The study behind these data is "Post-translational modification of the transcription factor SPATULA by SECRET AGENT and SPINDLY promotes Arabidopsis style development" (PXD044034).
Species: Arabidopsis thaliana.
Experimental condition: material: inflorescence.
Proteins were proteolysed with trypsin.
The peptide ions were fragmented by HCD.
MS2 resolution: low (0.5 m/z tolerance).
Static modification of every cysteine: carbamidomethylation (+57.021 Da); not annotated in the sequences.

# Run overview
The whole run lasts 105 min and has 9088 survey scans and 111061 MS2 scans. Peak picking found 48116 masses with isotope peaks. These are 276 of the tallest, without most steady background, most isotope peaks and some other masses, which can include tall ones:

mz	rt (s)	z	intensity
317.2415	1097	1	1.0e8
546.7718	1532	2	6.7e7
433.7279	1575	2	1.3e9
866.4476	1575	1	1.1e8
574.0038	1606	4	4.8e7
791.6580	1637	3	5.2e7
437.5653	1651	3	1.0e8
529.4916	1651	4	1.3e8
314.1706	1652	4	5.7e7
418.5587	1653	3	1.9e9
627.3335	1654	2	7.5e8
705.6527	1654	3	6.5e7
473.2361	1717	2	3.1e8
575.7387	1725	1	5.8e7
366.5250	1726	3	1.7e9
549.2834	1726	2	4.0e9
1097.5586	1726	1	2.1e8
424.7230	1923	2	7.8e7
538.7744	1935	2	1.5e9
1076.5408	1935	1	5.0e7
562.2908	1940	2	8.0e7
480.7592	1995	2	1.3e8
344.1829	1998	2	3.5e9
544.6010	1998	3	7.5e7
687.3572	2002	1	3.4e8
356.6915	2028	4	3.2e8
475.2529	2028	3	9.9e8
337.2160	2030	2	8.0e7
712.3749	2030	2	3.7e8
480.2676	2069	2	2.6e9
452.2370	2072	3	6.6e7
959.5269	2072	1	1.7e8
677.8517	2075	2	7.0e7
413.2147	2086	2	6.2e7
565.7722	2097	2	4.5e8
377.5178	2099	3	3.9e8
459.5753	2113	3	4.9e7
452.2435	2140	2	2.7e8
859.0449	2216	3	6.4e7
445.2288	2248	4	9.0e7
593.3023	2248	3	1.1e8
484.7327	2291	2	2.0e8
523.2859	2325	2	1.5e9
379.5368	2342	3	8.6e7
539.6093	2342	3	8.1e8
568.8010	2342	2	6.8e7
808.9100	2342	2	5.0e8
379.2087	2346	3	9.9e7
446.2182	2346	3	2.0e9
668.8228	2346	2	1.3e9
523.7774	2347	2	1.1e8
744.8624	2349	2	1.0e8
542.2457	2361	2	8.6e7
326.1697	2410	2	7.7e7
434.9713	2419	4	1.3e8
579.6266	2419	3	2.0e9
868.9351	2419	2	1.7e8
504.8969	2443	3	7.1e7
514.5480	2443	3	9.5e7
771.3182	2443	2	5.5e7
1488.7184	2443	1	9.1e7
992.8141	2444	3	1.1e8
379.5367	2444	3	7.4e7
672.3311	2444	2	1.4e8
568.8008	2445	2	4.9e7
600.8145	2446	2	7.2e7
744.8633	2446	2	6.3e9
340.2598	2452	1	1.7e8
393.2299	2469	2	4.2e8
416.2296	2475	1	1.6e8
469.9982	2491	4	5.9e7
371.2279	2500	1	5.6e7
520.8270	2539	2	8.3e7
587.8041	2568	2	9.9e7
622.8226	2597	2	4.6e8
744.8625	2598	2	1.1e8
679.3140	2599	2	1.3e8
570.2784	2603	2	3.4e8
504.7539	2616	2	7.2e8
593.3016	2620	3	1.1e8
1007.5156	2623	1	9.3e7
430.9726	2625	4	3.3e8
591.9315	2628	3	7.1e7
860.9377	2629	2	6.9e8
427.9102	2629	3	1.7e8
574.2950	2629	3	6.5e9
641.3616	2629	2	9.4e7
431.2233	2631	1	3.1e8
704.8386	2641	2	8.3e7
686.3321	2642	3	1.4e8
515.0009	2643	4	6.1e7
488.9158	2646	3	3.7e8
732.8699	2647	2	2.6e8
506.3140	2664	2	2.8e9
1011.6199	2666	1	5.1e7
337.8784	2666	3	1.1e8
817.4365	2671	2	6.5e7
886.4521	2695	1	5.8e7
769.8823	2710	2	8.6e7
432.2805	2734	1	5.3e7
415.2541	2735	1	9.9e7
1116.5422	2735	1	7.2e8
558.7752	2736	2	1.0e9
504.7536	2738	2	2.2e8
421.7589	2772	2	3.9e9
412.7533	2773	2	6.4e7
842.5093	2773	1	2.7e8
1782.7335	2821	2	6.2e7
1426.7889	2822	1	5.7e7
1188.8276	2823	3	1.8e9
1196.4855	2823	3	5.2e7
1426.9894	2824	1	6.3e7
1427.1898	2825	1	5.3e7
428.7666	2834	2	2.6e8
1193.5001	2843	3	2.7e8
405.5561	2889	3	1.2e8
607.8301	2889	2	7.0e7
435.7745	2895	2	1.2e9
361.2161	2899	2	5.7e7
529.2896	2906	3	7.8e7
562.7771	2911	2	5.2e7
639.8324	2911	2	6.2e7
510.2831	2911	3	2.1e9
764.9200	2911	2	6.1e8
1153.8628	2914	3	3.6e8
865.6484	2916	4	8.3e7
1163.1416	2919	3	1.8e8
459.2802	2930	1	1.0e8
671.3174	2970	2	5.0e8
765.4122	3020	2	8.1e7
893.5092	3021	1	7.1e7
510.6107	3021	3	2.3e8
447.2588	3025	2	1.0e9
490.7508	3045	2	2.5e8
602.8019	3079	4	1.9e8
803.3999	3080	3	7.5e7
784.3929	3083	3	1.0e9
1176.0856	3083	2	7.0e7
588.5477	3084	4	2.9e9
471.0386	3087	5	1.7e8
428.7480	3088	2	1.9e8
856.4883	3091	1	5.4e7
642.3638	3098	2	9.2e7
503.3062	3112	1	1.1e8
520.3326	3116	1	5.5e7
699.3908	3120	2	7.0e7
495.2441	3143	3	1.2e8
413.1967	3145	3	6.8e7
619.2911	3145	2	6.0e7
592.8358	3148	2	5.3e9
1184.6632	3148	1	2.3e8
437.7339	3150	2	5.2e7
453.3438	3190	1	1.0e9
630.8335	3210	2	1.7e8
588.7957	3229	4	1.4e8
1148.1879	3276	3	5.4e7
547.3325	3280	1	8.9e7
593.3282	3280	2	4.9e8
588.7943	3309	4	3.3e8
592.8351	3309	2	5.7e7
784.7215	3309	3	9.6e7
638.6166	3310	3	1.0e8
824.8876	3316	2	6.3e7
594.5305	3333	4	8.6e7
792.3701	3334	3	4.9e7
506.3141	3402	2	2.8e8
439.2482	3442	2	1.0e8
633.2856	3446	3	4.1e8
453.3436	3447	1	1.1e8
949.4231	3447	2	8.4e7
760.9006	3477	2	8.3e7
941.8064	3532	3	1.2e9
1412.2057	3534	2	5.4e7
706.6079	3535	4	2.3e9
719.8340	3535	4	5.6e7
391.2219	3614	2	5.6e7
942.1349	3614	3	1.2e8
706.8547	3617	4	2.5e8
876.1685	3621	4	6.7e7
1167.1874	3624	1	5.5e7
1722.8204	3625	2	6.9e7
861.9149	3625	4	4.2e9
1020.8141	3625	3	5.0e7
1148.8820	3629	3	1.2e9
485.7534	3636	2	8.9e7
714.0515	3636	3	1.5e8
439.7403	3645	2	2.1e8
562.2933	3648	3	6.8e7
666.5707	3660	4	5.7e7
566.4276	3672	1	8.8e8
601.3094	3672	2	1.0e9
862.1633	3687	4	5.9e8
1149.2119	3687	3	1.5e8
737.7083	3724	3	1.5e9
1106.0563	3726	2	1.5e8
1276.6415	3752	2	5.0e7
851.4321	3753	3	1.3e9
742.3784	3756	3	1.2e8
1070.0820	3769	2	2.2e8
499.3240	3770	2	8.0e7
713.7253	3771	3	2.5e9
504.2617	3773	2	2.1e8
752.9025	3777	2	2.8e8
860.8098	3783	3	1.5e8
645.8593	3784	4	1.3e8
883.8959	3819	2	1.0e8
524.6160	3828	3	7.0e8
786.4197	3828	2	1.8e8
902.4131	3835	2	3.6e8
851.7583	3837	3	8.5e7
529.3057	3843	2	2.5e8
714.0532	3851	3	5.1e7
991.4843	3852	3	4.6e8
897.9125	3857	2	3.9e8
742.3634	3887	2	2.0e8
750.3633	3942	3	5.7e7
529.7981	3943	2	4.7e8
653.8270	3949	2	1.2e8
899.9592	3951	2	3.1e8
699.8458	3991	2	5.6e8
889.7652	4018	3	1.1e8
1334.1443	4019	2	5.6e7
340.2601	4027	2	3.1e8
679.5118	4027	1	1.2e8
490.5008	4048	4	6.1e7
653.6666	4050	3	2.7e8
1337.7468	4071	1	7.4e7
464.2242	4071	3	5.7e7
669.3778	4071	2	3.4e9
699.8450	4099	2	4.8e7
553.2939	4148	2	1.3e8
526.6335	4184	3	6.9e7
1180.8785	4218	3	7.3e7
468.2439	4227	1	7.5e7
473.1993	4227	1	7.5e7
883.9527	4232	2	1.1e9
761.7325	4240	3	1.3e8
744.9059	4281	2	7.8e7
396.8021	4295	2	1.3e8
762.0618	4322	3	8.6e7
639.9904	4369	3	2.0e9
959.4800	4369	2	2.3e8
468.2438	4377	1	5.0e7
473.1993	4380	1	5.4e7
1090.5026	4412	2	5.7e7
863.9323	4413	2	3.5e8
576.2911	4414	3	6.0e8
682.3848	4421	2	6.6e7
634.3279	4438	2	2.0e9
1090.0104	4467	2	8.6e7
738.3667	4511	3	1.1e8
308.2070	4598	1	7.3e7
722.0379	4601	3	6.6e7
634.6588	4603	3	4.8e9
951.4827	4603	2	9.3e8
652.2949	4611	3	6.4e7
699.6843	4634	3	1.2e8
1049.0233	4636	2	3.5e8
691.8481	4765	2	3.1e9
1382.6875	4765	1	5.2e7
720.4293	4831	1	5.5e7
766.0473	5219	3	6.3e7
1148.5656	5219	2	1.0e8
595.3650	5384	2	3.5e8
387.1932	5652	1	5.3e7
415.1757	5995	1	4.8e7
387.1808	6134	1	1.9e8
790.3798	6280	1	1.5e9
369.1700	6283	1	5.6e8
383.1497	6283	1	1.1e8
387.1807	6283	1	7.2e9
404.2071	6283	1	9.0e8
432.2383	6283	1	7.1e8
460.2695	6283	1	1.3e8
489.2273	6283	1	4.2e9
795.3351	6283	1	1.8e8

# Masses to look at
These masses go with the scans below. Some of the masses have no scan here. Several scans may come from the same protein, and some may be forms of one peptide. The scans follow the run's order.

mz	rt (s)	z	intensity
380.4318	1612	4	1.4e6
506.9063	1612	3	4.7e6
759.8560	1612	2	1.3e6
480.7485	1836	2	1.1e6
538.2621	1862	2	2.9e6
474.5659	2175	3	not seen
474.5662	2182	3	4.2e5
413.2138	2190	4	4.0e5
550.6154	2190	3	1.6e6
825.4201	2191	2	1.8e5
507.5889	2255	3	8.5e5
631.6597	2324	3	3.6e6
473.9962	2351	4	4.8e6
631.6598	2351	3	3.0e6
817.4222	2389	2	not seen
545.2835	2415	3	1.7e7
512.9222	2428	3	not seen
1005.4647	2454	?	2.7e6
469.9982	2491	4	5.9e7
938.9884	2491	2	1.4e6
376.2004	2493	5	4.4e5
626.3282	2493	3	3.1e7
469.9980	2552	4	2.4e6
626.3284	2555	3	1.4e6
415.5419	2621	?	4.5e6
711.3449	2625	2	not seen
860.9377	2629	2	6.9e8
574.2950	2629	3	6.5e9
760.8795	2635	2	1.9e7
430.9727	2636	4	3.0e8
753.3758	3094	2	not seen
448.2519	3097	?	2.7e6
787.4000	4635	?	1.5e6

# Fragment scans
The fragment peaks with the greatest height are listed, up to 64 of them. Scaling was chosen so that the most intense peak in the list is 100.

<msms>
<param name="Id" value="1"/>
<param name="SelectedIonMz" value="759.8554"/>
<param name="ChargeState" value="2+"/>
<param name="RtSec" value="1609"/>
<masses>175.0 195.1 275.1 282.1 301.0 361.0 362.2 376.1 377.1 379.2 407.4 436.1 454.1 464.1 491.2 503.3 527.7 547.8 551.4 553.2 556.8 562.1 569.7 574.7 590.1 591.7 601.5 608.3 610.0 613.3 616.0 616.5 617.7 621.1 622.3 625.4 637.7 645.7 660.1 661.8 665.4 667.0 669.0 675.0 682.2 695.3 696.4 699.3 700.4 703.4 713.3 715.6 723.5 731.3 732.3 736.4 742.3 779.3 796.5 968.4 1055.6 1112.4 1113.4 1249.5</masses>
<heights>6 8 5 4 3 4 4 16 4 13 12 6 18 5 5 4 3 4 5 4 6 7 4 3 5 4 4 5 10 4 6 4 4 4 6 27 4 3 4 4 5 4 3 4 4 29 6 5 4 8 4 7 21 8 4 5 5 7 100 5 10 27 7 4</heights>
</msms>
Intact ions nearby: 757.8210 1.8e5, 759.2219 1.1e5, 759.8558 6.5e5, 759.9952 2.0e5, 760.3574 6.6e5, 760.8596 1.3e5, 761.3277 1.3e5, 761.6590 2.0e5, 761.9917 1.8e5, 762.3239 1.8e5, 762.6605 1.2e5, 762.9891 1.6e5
Best candidate: IGVHGSGDPHADNSR
Confidence in the match: 0.99
Assigned peaks: 175.0 y1, 376.1 y3, 491.2 y4, 562.1 y5, 699.3 y6, 796.5 y7, 968.4 y9, 1055.6 y10, 1112.4 y11, 556.8 y11^2, 1249.5 y12, 625.4 y12^2, 675.0 y13^2, 703.4 y14^2, 407.4 b4, 551.4 b6, 608.3 b7, 723.5 b8, 779.3 y7-17, 379.2 a4, 695.3 a8, 377.1 y3 iso1, 1113.4 y11 iso1

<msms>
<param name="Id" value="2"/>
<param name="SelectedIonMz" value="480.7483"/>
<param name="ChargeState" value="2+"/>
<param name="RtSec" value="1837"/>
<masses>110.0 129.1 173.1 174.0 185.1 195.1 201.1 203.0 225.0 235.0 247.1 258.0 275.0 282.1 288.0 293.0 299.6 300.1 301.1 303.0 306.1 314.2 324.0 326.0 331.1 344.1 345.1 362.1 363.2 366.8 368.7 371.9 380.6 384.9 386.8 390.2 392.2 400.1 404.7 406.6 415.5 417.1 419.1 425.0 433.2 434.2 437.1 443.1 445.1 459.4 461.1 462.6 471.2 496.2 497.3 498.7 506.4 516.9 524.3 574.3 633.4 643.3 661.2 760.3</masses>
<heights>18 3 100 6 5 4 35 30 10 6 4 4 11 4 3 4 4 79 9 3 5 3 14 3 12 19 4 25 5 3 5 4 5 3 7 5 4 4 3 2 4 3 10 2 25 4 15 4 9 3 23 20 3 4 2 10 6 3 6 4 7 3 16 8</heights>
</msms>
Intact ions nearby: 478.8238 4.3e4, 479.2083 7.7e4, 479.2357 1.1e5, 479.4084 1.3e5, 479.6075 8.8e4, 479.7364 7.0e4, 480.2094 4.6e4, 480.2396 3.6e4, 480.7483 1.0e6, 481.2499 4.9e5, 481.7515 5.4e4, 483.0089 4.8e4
Best candidate: SLVSHHPPS
Confidence in the match: 0.99
Assigned peaks: 203.0 y2, 437.1 y4, 574.3 y5, 760.3 y7, 201.1 b2, 524.3 b5, 185.1 y2-18, 419.1 y4-18, 173.1 a2, 496.2 a5, 300.1 y3 or b3, 331.1 y6^2 or b6^2, 661.2 y6 or b6, 110.0 immonium H

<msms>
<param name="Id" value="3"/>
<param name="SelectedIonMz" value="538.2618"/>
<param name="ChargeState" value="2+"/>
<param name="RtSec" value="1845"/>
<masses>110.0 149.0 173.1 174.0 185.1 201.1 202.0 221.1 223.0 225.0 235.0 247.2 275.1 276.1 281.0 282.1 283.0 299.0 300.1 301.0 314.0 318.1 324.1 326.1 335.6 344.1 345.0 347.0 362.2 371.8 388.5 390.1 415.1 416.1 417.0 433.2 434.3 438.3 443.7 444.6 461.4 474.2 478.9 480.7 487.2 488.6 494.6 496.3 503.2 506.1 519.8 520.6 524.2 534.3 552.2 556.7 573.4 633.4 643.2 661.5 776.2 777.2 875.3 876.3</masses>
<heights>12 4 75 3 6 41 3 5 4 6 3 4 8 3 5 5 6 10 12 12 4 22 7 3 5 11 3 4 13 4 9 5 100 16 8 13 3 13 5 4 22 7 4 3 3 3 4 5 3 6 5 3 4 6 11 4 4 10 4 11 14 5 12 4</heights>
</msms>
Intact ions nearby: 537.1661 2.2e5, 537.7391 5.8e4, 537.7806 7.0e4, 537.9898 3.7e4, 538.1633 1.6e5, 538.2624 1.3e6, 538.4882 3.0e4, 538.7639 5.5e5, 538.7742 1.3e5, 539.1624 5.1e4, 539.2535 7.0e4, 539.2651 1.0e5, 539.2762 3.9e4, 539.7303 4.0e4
Relative to scan 2, the neutral mass is about 115.03 Da heavier. Recurring here: that scan's b2 and b5. Moved by the same mass: scan 2's y2 to 318.1 (y3 here), y4 to 552.2 (y5 here), y7 to 875.3 (y8 here).
Best candidate: SLVSHHPPSD
Confidence in the match: 0.99
Assigned peaks: 221.1 y2, 318.1 y3, 415.1 y4, 552.2 y5, 776.2 y7, 388.5 y7^2, 875.3 y8, 438.3 y8^2, 201.1 b2, 524.2 b5, 534.3 y5-18, 282.1 b3-18, 506.1 b5-18, 643.2 b6-18, 173.1 a2, 496.3 a5, 300.1 b3 or y3-18, 110.0 immonium H, 416.1 y4 iso1, 777.2 y7 iso1, 876.3 y8 iso1

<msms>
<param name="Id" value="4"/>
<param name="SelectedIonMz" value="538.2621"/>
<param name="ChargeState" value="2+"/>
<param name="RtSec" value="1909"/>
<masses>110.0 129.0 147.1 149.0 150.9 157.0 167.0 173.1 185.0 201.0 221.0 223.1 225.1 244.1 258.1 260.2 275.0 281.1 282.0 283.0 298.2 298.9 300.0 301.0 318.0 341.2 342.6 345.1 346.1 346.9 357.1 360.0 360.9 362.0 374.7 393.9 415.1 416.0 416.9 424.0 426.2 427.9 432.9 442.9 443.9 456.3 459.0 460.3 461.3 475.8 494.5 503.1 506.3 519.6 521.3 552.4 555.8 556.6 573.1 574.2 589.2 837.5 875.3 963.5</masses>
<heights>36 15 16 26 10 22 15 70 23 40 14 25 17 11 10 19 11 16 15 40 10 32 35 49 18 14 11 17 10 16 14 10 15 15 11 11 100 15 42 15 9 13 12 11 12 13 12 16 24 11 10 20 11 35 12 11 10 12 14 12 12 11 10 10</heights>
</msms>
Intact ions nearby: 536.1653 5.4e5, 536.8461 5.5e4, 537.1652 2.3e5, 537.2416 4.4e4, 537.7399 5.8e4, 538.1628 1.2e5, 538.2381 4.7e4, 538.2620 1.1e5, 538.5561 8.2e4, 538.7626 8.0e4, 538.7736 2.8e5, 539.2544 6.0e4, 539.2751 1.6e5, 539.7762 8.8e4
Same precursor as scan 3. Shared peaks include that scan's b2, y2, y3, y4 and y8.
Best candidate: SLVSHHPPSD
Confidence in the match: 0.99
Assigned peaks: 221.0 y2, 318.0 y3, 415.1 y4, 345.1 y6^2, 875.3 y8, 201.0 b2, 300.0 b3, 506.3 b5-18, 173.1 a2, 110.0 immonium H, 416.0 y4 iso1

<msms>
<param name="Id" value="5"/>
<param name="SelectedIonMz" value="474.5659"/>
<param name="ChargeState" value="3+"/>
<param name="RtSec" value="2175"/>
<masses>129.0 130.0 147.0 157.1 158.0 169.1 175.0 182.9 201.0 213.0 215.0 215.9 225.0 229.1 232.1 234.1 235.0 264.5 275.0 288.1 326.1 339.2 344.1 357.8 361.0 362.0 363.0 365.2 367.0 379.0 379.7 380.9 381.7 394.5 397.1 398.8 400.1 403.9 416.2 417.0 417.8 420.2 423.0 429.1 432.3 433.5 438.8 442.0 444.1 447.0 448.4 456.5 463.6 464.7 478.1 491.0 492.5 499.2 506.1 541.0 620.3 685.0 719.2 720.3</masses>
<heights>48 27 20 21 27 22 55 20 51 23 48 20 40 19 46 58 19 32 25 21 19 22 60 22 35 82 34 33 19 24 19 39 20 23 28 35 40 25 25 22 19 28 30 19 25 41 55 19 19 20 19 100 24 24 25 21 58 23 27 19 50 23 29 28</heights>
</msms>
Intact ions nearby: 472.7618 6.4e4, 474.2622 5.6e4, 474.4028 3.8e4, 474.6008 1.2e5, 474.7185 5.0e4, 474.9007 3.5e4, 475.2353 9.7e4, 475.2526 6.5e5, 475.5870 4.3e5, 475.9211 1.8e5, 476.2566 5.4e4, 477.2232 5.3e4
Best candidate: SHHPPSDSVLMSK
Confidence in the match: 0.99
Assigned peaks: 147.0 y1, 234.1 y2, 365.2 y3, 478.1 y4, 400.1 y11^3, 225.0 b2, 362.0 b3, 379.7 b7^2, 129.0 y1-18

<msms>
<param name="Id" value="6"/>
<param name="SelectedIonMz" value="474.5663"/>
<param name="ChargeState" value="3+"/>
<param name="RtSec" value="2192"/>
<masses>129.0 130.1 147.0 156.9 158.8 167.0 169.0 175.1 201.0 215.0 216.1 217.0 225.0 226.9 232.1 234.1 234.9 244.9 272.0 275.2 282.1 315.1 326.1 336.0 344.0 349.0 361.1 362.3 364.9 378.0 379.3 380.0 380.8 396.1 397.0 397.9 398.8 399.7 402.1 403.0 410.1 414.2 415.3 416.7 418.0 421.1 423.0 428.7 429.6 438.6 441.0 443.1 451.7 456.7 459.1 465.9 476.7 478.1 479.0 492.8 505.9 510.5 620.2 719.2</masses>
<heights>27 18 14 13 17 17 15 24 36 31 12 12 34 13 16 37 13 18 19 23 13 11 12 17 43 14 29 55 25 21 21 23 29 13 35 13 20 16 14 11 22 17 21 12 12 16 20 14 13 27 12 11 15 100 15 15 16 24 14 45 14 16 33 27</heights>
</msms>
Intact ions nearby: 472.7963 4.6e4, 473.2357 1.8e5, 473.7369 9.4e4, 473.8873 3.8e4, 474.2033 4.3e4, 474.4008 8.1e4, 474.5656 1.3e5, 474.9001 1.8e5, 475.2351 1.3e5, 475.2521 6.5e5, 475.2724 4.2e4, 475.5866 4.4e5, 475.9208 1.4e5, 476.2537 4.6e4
The same precursor as scan 5 and at about the same time. Shared peaks include scan 5's b2, b3, y1, y2, y3 and y4.
Best candidate: SHHPPSDSVLMSK
Confidence in the match: 0.99
Assigned peaks: 147.0 y1, 234.1 y2, 364.9 y3, 478.1 y4, 225.0 b2, 362.3 b3, 459.1 b4, 215.0 b6^3, 423.0 b8^2, 397.0 b11^3, 129.0 y1-18, 344.0 b3-18

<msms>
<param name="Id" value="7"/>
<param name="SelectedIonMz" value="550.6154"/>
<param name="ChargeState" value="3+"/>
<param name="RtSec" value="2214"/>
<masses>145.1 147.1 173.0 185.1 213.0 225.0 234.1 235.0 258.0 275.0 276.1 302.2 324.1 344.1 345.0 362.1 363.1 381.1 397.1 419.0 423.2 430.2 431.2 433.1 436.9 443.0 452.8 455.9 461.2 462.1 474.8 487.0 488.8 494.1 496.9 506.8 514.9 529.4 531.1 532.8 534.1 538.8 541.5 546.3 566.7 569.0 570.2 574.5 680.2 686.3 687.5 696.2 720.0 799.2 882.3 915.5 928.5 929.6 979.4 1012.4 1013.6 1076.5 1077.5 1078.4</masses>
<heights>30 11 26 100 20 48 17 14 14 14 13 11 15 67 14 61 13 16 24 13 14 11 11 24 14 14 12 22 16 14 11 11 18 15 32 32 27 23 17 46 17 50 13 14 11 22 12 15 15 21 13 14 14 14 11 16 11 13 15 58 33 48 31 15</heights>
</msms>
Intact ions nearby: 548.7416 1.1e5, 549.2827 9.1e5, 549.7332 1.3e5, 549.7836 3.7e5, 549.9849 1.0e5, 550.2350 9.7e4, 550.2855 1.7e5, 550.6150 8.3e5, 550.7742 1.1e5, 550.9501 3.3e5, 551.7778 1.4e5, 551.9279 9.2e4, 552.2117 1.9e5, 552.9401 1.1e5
Best candidate: LVSHHPPSDSVLM(+15.99)SK
Confidence in the match: 0.99
Assigned peaks: 147.1 y1, 234.1 y2, 381.1 y3, 494.1 y4, 680.2 y6, 882.3 y8, 979.4 y9, 1076.5 y10, 538.8 y10^2, 213.0 b2, 574.5 b5, 529.4 b10^2, 185.1 a2, 1077.5 y10 iso1

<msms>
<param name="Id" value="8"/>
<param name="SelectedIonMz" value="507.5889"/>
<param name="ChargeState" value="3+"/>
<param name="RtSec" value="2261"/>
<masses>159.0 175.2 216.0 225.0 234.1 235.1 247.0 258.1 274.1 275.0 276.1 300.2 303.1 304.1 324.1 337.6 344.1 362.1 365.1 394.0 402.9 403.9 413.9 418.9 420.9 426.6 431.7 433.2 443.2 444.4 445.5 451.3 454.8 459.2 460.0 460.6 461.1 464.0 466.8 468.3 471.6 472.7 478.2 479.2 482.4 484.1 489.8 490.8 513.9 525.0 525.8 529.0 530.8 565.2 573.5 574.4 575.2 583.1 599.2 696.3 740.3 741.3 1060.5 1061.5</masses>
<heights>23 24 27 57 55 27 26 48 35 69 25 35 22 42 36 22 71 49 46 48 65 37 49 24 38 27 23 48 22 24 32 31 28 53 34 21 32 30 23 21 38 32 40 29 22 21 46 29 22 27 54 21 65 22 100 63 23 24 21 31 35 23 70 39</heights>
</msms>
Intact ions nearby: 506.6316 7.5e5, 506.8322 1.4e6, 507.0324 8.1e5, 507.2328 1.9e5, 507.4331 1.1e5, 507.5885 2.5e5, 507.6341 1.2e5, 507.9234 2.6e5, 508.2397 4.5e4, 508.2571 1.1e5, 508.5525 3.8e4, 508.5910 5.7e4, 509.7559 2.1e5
Against scan 6, the neutral mass is about 99.07 Da heavier. Recurring here: that scan's y2, y3 and y4. Shifted by that mass: scan 6's b2 to 324.1 (b3 here).
Best candidate: VSHHPPSDSVLMSK
Confidence in the match: 0.99
Assigned peaks: 234.1 y2, 365.1 y3, 478.2 y4, 482.4 y9^2, 1060.5 y10, 530.8 y10^2, 599.2 y11^2, 324.1 b3, 459.2 b13^3, 216.0 y2-18, 443.2 b4-18, 159.0 a2, 1061.5 y10 iso1

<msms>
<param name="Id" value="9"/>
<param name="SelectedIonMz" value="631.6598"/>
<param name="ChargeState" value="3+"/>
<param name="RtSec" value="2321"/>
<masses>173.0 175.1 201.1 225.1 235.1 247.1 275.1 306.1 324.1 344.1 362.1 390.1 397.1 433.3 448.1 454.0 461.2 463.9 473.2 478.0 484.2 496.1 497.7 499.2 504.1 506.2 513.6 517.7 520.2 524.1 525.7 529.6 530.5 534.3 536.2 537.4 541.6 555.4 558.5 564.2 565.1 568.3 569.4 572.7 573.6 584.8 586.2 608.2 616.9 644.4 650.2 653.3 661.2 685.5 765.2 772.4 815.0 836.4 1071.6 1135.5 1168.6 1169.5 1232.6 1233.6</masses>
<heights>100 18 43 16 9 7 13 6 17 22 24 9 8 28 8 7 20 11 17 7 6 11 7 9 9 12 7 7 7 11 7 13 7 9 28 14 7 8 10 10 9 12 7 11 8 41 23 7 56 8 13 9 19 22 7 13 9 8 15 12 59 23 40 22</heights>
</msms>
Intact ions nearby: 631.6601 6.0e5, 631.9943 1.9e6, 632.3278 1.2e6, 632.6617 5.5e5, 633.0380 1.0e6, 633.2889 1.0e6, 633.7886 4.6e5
Compared with scan 4, the neutral mass is about 817.45 Da heavier. The peaks in common include scan 4's b2. Shifted by that mass: scan 4's y3 to 1135.5 (y10 here), y4 to 1232.6 (y11 here).
Best candidate: SLVSHHPPSDSVLM(+15.99)SKR
Confidence in the match: 0.99
Assigned peaks: 175.1 y1, 390.1 y3, 650.2 y5, 836.4 y7, 1135.5 y10, 568.3 y10^2, 1232.6 y11, 616.9 y11^2, 685.5 y12^2, 201.1 b2, 524.1 b5, 661.2 b6, 529.6 b10^2, 572.7 b11^2, 506.2 b5-18, 173.0 a2, 1233.6 y11 iso1

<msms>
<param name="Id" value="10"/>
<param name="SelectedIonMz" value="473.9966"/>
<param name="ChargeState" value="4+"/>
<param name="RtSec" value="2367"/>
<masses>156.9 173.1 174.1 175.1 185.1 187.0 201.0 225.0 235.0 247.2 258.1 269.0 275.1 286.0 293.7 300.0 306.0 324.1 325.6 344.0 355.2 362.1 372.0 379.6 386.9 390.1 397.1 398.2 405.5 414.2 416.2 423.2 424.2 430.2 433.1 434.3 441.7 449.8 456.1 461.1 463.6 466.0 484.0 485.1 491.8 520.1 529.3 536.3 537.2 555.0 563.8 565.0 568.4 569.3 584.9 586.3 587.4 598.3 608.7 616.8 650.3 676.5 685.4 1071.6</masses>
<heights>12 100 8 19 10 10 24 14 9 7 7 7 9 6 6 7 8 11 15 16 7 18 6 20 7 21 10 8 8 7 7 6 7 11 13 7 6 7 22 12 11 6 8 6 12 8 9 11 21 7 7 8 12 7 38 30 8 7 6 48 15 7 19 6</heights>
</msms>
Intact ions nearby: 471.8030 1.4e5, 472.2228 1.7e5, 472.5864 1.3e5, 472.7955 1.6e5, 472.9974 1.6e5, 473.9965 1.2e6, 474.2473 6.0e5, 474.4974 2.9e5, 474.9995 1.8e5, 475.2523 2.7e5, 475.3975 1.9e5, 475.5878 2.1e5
Same neutral mass as scan 9, at another charge. Shared peaks include scan 9's b2, b10^2, y1, y3, y5, y10^2, y11^2 and y12^2.
Best candidate: SLVSHHPPSDSVLM(+15.99)SKR
Confidence in the match: 0.99
Assigned peaks: 175.1 y1, 390.1 y3, 537.2 y4, 650.3 y5, 325.6 y5^2, 568.4 y10^2, 616.8 y11^2, 685.4 y12^2, 201.0 b2, 300.0 b3, 379.6 b7^2, 529.3 b10^2, 156.9 y1-18, 563.8 b11-18^2, 173.1 a2

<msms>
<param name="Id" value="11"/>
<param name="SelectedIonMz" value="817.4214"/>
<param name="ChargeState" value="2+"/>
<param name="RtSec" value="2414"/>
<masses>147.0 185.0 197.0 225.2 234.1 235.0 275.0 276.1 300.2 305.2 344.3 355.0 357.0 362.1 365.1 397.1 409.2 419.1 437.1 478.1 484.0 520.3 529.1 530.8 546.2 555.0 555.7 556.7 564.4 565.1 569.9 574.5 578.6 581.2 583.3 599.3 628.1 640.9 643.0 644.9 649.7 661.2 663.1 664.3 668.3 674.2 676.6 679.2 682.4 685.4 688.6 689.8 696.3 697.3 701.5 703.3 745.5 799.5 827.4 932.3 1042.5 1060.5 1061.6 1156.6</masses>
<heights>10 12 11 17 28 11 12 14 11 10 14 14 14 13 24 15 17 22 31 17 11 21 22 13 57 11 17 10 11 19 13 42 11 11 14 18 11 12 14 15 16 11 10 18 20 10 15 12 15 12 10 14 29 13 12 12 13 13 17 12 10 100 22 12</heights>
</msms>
Relative to scan 7, the neutral mass is about 16.00 Da lighter. The peaks in common include scan 7's y1 and y2. Shifted by that mass, divided by the ion's charge: scan 7's y3 to 365.1, y4 to 478.1, y6 to 664.3, y10 to 1060.5, y10^2 to 530.8.
Best candidate: LVSHHPPSDSVLMSK
Confidence in the match: 0.99
Assigned peaks: 147.0 y1, 234.1 y2, 365.1 y3, 478.1 y4, 664.3 y6, 1060.5 y10, 530.8 y10^2, 599.3 y11^2, 300.2 b3, 437.1 b4, 1156.6 b11, 419.1 b4-18, 185.0 a2, 409.2 a4, 546.2 a5, 827.4 a8, 1061.6 y10 iso1

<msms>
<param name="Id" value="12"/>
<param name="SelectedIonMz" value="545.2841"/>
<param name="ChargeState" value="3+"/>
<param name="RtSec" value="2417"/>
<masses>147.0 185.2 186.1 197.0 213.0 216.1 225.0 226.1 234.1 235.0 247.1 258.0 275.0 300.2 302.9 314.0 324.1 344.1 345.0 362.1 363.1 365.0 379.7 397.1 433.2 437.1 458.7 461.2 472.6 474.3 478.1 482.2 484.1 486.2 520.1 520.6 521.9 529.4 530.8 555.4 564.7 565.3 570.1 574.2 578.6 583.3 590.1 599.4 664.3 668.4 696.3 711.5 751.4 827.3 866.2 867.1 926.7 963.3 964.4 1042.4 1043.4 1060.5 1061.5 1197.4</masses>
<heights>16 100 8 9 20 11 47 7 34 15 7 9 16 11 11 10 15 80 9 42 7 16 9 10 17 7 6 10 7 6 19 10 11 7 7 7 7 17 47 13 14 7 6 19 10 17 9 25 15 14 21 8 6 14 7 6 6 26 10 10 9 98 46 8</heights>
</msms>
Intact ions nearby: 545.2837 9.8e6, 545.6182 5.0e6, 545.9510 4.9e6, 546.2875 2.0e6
Same neutral mass as scan 11, at another charge and at about the same time. Recurring here: scan 11's y1, y2, y3, y4, y6, y10, y10^2 and y11^2.
Best candidate: LVSHHPPSDSVLMSK
Confidence in the match: 0.99
Assigned peaks: 147.0 y1, 234.1 y2, 365.0 y3, 478.1 y4, 664.3 y6, 866.2 y8, 963.3 y9, 482.2 y9^2, 1060.5 y10, 530.8 y10^2, 1197.4 y11, 599.4 y11^2, 711.5 y13^2, 213.0 b2, 300.2 b3, 437.1 b4, 574.2 b5, 486.2 b9^2, 529.4 b10^2, 578.6 b11^2, 216.1 y2-18, 461.2 y4-17, 1042.4 y10-18, 520.1 b10-18^2, 185.2 a2, 964.4 y9 iso1, 1061.5 y10 iso1

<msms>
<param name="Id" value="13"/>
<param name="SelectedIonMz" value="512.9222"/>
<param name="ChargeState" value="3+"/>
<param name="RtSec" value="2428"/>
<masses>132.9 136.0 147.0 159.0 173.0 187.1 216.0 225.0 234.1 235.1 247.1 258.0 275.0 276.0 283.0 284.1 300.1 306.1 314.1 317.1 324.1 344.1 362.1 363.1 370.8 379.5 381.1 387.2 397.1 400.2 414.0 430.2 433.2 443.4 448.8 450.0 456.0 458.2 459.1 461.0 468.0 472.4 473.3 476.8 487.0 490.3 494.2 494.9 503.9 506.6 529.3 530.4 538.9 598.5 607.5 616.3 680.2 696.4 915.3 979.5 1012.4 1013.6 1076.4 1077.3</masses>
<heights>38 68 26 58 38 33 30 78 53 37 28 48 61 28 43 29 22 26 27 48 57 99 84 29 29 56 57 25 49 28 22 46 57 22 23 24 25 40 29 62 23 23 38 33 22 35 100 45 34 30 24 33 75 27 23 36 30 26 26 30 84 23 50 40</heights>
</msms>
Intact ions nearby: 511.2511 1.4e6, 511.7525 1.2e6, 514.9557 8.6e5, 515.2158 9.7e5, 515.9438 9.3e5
Relative to scan 8, the neutral mass is about 16.00 Da heavier. Recurring here: scan 8's b3 and y2. Shifted by that mass, divided by the ion's charge: that scan's y3 to 381.1, y4 to 494.2, y9^2 to 490.3, y10 to 1076.4, y10^2 to 538.9.
Best candidate: VSHHPPSDSVLM(+15.99)SK
Confidence in the match: 0.99
Assigned peaks: 147.0 y1, 234.1 y2, 381.1 y3, 494.2 y4, 680.2 y6, 979.5 y9, 490.3 y9^2, 1076.4 y10, 538.9 y10^2, 607.5 y11^2, 187.1 b2, 324.1 b3, 461.0 b4, 472.4 b9^2, 216.0 y2-18, 306.1 b3-18, 159.0 a2, 1077.3 y10 iso1

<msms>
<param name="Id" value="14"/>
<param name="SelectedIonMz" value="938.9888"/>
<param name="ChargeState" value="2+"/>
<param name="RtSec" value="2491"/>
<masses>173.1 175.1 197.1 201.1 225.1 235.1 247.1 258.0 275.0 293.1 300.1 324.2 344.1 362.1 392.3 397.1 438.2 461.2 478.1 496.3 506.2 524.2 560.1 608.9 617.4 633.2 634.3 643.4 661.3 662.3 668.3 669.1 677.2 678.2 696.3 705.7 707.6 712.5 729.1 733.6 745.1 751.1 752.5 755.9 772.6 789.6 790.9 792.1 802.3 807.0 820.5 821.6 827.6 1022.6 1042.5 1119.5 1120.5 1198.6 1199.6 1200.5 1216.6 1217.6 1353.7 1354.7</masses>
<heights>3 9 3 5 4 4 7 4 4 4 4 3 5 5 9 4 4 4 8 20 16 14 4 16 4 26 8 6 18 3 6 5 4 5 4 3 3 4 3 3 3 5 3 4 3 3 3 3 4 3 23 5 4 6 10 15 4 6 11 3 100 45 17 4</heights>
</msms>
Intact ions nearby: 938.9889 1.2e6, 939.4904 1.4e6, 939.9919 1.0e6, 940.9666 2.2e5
Against scan 10, the neutral mass is about 15.99 Da lighter. The peaks in common include scan 10's b2, b3 and y1. Shifted by that mass, divided by the ion's charge: that scan's y5 to 634.3, y11^2 to 608.9.
Best candidate: SLVSHHPPSDSVLMSKR
Confidence in the match: 0.99
Assigned peaks: 175.1 y1, 634.3 y5, 820.5 y7, 1119.5 y10, 1216.6 y11, 608.9 y11^2, 1353.7 y12, 201.1 b2, 300.1 b3, 524.2 b5, 661.3 b6, 617.4 y5-17, 1198.6 y11-18, 1199.6 y11-17, 506.2 b5-18, 643.4 b6-18, 173.1 a2, 496.3 a5, 633.2 a6, 662.3 b6 iso1, 821.6 y7 iso1, 1120.5 y10 iso1, 1200.5 y11-17 iso1, 1217.6 y11 iso1, 1354.7 y12 iso1

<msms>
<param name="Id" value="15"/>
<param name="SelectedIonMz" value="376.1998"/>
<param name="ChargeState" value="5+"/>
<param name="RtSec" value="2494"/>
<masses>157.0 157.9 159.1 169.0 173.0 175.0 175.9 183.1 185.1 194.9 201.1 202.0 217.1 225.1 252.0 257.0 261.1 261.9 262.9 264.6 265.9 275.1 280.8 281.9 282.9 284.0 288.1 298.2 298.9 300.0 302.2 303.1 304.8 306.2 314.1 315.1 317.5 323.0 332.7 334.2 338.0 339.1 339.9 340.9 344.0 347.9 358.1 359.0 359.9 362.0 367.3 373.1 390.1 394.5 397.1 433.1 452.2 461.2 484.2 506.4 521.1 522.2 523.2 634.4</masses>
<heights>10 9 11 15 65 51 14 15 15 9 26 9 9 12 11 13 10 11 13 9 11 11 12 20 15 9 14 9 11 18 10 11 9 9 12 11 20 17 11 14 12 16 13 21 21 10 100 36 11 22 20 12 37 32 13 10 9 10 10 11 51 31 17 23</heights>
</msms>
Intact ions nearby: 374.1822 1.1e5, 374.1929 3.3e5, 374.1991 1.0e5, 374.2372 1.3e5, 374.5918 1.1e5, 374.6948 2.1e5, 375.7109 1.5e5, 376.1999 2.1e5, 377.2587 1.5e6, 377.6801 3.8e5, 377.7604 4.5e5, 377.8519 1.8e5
The same neutral mass as scan 14, at another charge and at about the same time. Shared peaks include that scan's b2, b3, y1 and y5.
Best candidate: SLVSHHPPSDSVLMSKR
Confidence in the match: 0.99
Assigned peaks: 175.0 y1, 303.1 y2, 390.1 y3, 521.1 y4, 634.4 y5, 201.1 b2, 300.0 b3, 173.0 a2

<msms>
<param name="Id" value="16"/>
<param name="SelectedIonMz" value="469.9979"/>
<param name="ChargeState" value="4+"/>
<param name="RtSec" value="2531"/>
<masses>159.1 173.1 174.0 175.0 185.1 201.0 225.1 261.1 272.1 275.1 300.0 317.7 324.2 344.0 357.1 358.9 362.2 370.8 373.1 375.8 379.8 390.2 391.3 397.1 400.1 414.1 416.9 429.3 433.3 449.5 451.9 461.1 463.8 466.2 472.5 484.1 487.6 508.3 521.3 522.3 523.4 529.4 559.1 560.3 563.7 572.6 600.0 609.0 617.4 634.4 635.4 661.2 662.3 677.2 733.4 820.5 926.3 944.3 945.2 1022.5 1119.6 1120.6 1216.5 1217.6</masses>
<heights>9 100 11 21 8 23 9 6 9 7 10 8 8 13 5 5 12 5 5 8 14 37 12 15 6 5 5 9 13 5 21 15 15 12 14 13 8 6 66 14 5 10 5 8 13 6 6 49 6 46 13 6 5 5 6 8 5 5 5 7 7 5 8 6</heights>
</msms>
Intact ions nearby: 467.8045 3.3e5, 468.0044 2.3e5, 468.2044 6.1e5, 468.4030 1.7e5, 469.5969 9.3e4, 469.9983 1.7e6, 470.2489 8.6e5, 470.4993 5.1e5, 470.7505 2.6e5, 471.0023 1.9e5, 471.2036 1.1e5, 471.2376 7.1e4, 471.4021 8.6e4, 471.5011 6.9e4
Same neutral mass as scan 15, in a different charge state. Recurring here: scan 15's b2, b3, y1, y3, y4 and y5.
Best candidate: SLVSHHPPSDSVLMSKR
Confidence in the match: 0.99
Assigned peaks: 175.0 y1, 390.2 y3, 521.3 y4, 261.1 y4^2, 634.4 y5, 317.7 y5^2, 733.4 y6, 820.5 y7, 1022.5 y9, 1119.6 y10, 560.3 y10^2, 1216.5 y11, 609.0 y11^2, 677.2 y12^2, 451.9 y12^3, 201.0 b2, 300.0 b3, 661.2 b6, 379.8 b7^2, 529.4 b10^2, 373.1 y3-17, 563.7 b11-18^2, 173.1 a2, 272.1 a3, 391.3 y3 iso1, 522.3 y4 iso1, 635.4 y5 iso1, 1120.6 y10 iso1, 1217.6 y11 iso1

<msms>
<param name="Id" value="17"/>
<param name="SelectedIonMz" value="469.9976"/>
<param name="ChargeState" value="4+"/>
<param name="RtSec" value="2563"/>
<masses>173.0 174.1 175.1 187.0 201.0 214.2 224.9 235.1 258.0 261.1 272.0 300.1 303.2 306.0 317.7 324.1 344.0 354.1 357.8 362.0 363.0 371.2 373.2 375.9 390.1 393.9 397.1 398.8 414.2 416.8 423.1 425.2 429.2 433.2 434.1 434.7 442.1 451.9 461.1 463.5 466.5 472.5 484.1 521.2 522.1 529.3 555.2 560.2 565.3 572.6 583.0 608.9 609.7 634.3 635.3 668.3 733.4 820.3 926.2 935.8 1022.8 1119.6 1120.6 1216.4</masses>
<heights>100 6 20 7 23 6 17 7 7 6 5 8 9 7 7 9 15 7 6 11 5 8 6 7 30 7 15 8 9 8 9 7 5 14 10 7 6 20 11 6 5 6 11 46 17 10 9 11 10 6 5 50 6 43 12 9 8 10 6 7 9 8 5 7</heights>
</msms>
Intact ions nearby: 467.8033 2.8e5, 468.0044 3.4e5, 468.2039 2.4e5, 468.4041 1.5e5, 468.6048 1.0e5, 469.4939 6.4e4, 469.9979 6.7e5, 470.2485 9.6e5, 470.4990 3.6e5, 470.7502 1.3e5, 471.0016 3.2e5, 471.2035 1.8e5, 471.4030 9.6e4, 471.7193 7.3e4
Same precursor as scan 16. The peaks in common include scan 16's y5^2, y6, y7, y10, y10^2, y11, y11^2 and y12^3.
Best candidate: SLVSHHPPSDSVLMSKR
Confidence in the match: 0.99
Assigned peaks: 175.1 y1, 303.2 y2, 390.1 y3, 521.2 y4, 261.1 y4^2, 634.3 y5, 317.7 y5^2, 733.4 y6, 820.3 y7, 1119.6 y10, 560.2 y10^2, 1216.4 y11, 608.9 y11^2, 451.9 y12^3, 201.0 b2, 300.1 b3, 529.3 b10^2, 572.6 b11^2, 373.2 y3-17, 668.3 y12-18^2, 173.0 a2, 522.1 y4 iso1, 635.3 y5 iso1, 1120.6 y10 iso1

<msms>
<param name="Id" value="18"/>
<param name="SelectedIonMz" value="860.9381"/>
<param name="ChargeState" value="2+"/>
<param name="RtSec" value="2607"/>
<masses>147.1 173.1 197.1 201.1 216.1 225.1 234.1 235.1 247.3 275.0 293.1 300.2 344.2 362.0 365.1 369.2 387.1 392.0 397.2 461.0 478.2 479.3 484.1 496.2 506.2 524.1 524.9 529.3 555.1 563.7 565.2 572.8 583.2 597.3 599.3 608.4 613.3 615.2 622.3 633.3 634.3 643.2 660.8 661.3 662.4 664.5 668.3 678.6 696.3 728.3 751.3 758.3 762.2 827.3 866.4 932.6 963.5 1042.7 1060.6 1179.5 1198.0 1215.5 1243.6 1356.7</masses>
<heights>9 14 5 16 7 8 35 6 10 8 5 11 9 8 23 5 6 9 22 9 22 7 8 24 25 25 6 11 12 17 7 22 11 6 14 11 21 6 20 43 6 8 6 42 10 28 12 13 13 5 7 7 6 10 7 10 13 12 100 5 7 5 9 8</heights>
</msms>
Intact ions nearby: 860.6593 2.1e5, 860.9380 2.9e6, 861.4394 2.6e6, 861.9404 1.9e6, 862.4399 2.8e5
Relative to scan 12, this peptide measures about 87.03 Da heavier. Shared peaks include scan 12's y2, y3, y4, y6, y8, y9, y10 and y11^2. Moved by the same mass, divided by the ion's charge: that scan's b2 to 300.2 (b3 here), b3 to 387.1 (b4 here), b5 to 661.3 (b6 here), b9^2 to 529.3 (b10^2 here), b10^2 to 572.8 (b11^2 here).
Best candidate: SLVSHHPPSDSVLMSK
Confidence in the match: 0.99
Assigned peaks: 147.1 y1, 234.1 y2, 365.1 y3, 478.2 y4, 664.5 y6, 866.4 y8, 963.5 y9, 1060.6 y10, 599.3 y11^2, 201.1 b2, 300.2 b3, 387.1 b4, 661.3 b6, 758.3 b7, 529.3 b10^2, 572.8 b11^2, 1243.6 b12, 622.3 b12^2, 1356.7 b13, 216.1 y2-18, 1179.5 y11-18, 369.2 b4-18, 506.2 b5-18, 173.1 a2, 496.2 a5, 633.3 a6, 479.3 y4 iso1, 662.4 b6 iso1

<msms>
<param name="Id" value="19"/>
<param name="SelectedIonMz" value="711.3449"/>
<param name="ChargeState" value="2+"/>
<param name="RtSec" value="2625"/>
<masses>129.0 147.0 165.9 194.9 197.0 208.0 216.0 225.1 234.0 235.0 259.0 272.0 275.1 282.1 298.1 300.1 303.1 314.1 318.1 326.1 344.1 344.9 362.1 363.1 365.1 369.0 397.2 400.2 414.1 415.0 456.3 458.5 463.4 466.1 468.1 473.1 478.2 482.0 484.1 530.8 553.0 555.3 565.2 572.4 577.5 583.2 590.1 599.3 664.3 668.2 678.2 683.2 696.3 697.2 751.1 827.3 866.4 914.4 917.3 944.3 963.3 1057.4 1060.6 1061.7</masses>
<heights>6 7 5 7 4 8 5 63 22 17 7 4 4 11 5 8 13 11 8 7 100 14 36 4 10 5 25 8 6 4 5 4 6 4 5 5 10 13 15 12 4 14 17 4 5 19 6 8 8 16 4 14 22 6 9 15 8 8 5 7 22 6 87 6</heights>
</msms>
Same neutral mass as scan 5, at another charge, but 7 min later. The peaks in common include that scan's b2, b3, y1, y2, y3 and y4.
Best candidate: SHHPPSDSVLMSK
Confidence in the match: 0.99
Assigned peaks: 147.0 y1, 234.0 y2, 365.1 y3, 478.2 y4, 664.3 y6, 866.4 y8, 963.3 y9, 1060.6 y10, 530.8 y10^2, 599.3 y11^2, 668.2 y12^2, 225.1 b2, 362.1 b3, 944.3 b9, 1057.4 b10, 129.0 y1-18, 216.0 y2-18, 208.0 b2-17, 344.1 b3-18, 827.3 b8-18, 197.0 a2, 363.1 b3 iso1, 1061.7 y10 iso1

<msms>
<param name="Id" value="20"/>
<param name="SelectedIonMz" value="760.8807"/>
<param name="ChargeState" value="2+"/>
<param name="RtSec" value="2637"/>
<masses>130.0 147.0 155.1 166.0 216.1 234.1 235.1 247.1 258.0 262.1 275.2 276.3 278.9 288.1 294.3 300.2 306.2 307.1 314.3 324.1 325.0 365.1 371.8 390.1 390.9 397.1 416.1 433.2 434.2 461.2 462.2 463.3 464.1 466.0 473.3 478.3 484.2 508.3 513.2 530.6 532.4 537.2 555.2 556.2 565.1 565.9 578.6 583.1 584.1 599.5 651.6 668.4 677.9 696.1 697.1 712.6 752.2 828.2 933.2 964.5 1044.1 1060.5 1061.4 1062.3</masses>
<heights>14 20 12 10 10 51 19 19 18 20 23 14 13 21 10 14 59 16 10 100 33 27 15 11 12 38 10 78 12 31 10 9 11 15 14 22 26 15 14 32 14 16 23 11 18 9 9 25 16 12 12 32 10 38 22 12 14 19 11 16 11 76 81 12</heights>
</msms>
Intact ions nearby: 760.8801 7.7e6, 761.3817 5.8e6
The same neutral mass as scan 8, at another charge, but 6 min later. Recurring here: scan 8's b3, y2, y3, y4, y10, y10^2 and y11^2.
Best candidate: VSHHPPSDSVLMSK
Confidence in the match: 0.99
Assigned peaks: 147.0 y1, 234.1 y2, 365.1 y3, 478.3 y4, 390.1 y7^2, 1060.5 y10, 530.6 y10^2, 599.5 y11^2, 324.1 b3, 461.2 b4, 216.1 y2-18, 306.2 b3-18, 433.2 a4, 462.2 b4 iso1

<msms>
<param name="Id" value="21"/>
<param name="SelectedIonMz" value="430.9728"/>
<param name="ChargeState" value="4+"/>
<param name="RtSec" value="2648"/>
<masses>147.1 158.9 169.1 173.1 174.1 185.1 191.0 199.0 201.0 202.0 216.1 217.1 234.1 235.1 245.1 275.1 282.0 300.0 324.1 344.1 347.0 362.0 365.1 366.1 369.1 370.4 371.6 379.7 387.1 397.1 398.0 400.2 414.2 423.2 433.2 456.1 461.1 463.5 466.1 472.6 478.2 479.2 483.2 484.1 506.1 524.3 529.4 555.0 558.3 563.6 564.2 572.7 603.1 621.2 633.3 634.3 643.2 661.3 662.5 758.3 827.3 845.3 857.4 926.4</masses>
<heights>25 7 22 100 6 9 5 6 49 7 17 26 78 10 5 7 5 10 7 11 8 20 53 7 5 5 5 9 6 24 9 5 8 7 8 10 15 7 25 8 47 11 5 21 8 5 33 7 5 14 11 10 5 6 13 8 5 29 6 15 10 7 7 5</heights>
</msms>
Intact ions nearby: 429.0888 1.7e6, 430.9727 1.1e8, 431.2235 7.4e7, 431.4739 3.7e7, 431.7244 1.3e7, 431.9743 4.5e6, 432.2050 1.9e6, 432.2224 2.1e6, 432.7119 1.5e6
The same neutral mass as scan 18, at another charge. The peaks in common include that scan's b6, b7, b10^2, b11^2, y1, y2, y3 and y4.
Best candidate: SLVSHHPPSDSVLMSK
Confidence in the match: 0.99
Assigned peaks: 147.1 y1, 234.1 y2, 365.1 y3, 478.2 y4, 201.0 b2, 300.0 b3, 387.1 b4, 524.3 b5, 661.3 b6, 758.3 b7, 379.7 b7^2, 529.4 b10^2, 572.7 b11^2, 216.1 y2-18, 217.1 y2-17, 282.0 b3-18, 369.1 b4-18, 506.1 b5-18, 643.2 b6-18, 173.1 a2, 633.3 a6, 366.1 y3 iso1, 479.2 y4 iso1, 662.5 b6 iso1

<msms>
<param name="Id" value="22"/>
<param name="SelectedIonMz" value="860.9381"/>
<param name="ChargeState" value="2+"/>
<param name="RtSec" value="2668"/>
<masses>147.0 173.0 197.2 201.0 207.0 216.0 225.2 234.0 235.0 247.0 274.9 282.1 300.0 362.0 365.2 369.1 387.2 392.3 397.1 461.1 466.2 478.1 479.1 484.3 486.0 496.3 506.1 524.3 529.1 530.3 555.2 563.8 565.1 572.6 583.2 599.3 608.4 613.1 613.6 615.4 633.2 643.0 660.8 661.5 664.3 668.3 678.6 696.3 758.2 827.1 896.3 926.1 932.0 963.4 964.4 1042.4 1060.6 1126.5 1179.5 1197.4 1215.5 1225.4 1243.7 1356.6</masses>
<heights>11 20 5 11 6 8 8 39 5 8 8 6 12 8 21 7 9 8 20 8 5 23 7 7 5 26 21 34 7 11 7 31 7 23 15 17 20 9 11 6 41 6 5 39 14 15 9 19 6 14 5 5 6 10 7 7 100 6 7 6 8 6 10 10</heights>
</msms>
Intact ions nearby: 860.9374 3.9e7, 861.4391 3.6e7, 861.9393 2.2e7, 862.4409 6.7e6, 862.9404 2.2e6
Same precursor as scan 18. The peaks in common include that scan's y1, y2, y3, y4, y6, y9, y10 and y11^2.
Best candidate: SLVSHHPPSDSVLMSK
Confidence in the match: 0.99
Assigned peaks: 147.0 y1, 234.0 y2, 365.2 y3, 478.1 y4, 664.3 y6, 963.4 y9, 1060.6 y10, 1197.4 y11, 599.3 y11^2, 201.0 b2, 300.0 b3, 387.2 b4, 524.3 b5, 661.5 b6, 758.2 b7, 572.6 b11^2, 1243.7 b12, 1356.6 b13, 216.0 y2-18, 461.1 y4-17, 1042.4 y10-18, 1179.5 y11-18, 282.1 b3-18, 369.1 b4-18, 506.1 b5-18, 1126.5 b11-18, 563.8 b11-18^2, 1225.4 b12-18, 173.0 a2, 496.3 a5, 633.2 a6, 1215.5 a12, 479.1 y4 iso1, 964.4 y9 iso1

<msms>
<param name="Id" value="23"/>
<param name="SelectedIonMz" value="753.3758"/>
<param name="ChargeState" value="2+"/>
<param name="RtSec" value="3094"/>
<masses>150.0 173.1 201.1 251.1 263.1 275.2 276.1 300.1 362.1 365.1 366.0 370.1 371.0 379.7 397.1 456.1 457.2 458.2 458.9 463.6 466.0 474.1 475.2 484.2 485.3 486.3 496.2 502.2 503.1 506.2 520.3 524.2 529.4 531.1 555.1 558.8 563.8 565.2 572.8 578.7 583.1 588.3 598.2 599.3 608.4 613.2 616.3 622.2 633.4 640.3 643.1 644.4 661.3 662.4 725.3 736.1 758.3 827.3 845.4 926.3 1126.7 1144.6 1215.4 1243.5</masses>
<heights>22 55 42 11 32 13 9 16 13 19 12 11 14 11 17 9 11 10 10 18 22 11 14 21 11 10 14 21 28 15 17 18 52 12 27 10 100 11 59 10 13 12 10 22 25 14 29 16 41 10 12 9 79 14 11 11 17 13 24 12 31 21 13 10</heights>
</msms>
Relative to scan 18, the neutral mass is about 215.12 Da lighter. The peaks in common include scan 18's b2, b3, b6, b7, b10^2, b11^2 and b12. Shifted by that mass: that scan's y3 to 150.0 (y1 here), y4 to 263.1 (y2 here), y10 to 845.4 (y8 here).
Best candidate: SLVSHHPPSDSVLM
Confidence in the match: 0.99
Assigned peaks: 150.0 y1, 263.1 y2, 362.1 y3, 845.4 y8, 201.1 b2, 300.1 b3, 524.2 b5, 661.3 b6, 758.3 b7, 529.4 b10^2, 572.8 b11^2, 1243.5 b12, 506.2 b5-18, 173.1 a2, 496.2 a5, 662.4 b6 iso1

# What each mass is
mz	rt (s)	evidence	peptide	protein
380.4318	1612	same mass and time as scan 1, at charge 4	IGVHGSGDPHADNSR	SPT
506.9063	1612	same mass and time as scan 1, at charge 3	IGVHGSGDPHADNSR	SPT
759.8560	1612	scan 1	IGVHGSGDPHADNSR	SPT
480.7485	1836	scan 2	SLVSHHPPS	SPT
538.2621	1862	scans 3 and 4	SLVSHHPPSD	SPT
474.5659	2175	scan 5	SHHPPSDSVLMSK	SPT
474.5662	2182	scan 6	SHHPPSDSVLMSK	SPT
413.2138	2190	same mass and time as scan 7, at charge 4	LVSHHPPSDSVLM(+15.99)SK	SPT
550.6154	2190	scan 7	LVSHHPPSDSVLM(+15.99)SK	SPT
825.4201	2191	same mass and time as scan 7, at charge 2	LVSHHPPSDSVLM(+15.99)SK	SPT
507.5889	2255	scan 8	VSHHPPSDSVLMSK	SPT
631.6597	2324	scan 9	SLVSHHPPSDSVLM(+15.99)SKR	SPT
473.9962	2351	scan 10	SLVSHHPPSDSVLM(+15.99)SKR	SPT
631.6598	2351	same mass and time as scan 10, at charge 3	SLVSHHPPSDSVLM(+15.99)SKR	SPT
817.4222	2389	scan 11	LVSHHPPSDSVLMSK	SPT
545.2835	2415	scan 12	LVSHHPPSDSVLMSK	SPT
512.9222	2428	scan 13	VSHHPPSDSVLM(+15.99)SK	SPT
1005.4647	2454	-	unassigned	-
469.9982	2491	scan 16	SLVSHHPPSDSVLMSKR	SPT
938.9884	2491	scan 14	SLVSHHPPSDSVLMSKR	SPT
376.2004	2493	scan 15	SLVSHHPPSDSVLMSKR	SPT
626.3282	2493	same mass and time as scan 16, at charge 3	SLVSHHPPSDSVLMSKR	SPT
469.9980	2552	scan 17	SLVSHHPPSDSVLMSKR	SPT
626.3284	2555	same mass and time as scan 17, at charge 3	SLVSHHPPSDSVLMSKR	SPT
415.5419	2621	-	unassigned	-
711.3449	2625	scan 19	SHHPPSDSVLMSK	SPT
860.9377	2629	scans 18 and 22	SLVSHHPPSDSVLMSK	SPT
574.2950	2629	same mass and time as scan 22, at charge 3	SLVSHHPPSDSVLMSK	SPT
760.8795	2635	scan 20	VSHHPPSDSVLMSK	SPT
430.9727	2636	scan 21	SLVSHHPPSDSVLMSK	SPT
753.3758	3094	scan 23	SLVSHHPPSDSVLM	SPT
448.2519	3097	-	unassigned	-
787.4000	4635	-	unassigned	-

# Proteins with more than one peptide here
- Scans 1, 2, 3, 4, 5, 6, 7, 8, 9, 10, 11, 12, 13, 14, 15, 16, 17, 18, 19, 20, 21, 22 and 23: 9 peptides of Transcription factor SPATULA (SPT, Q9FUA4). These scans cover residues 79-110 of its 373 residues.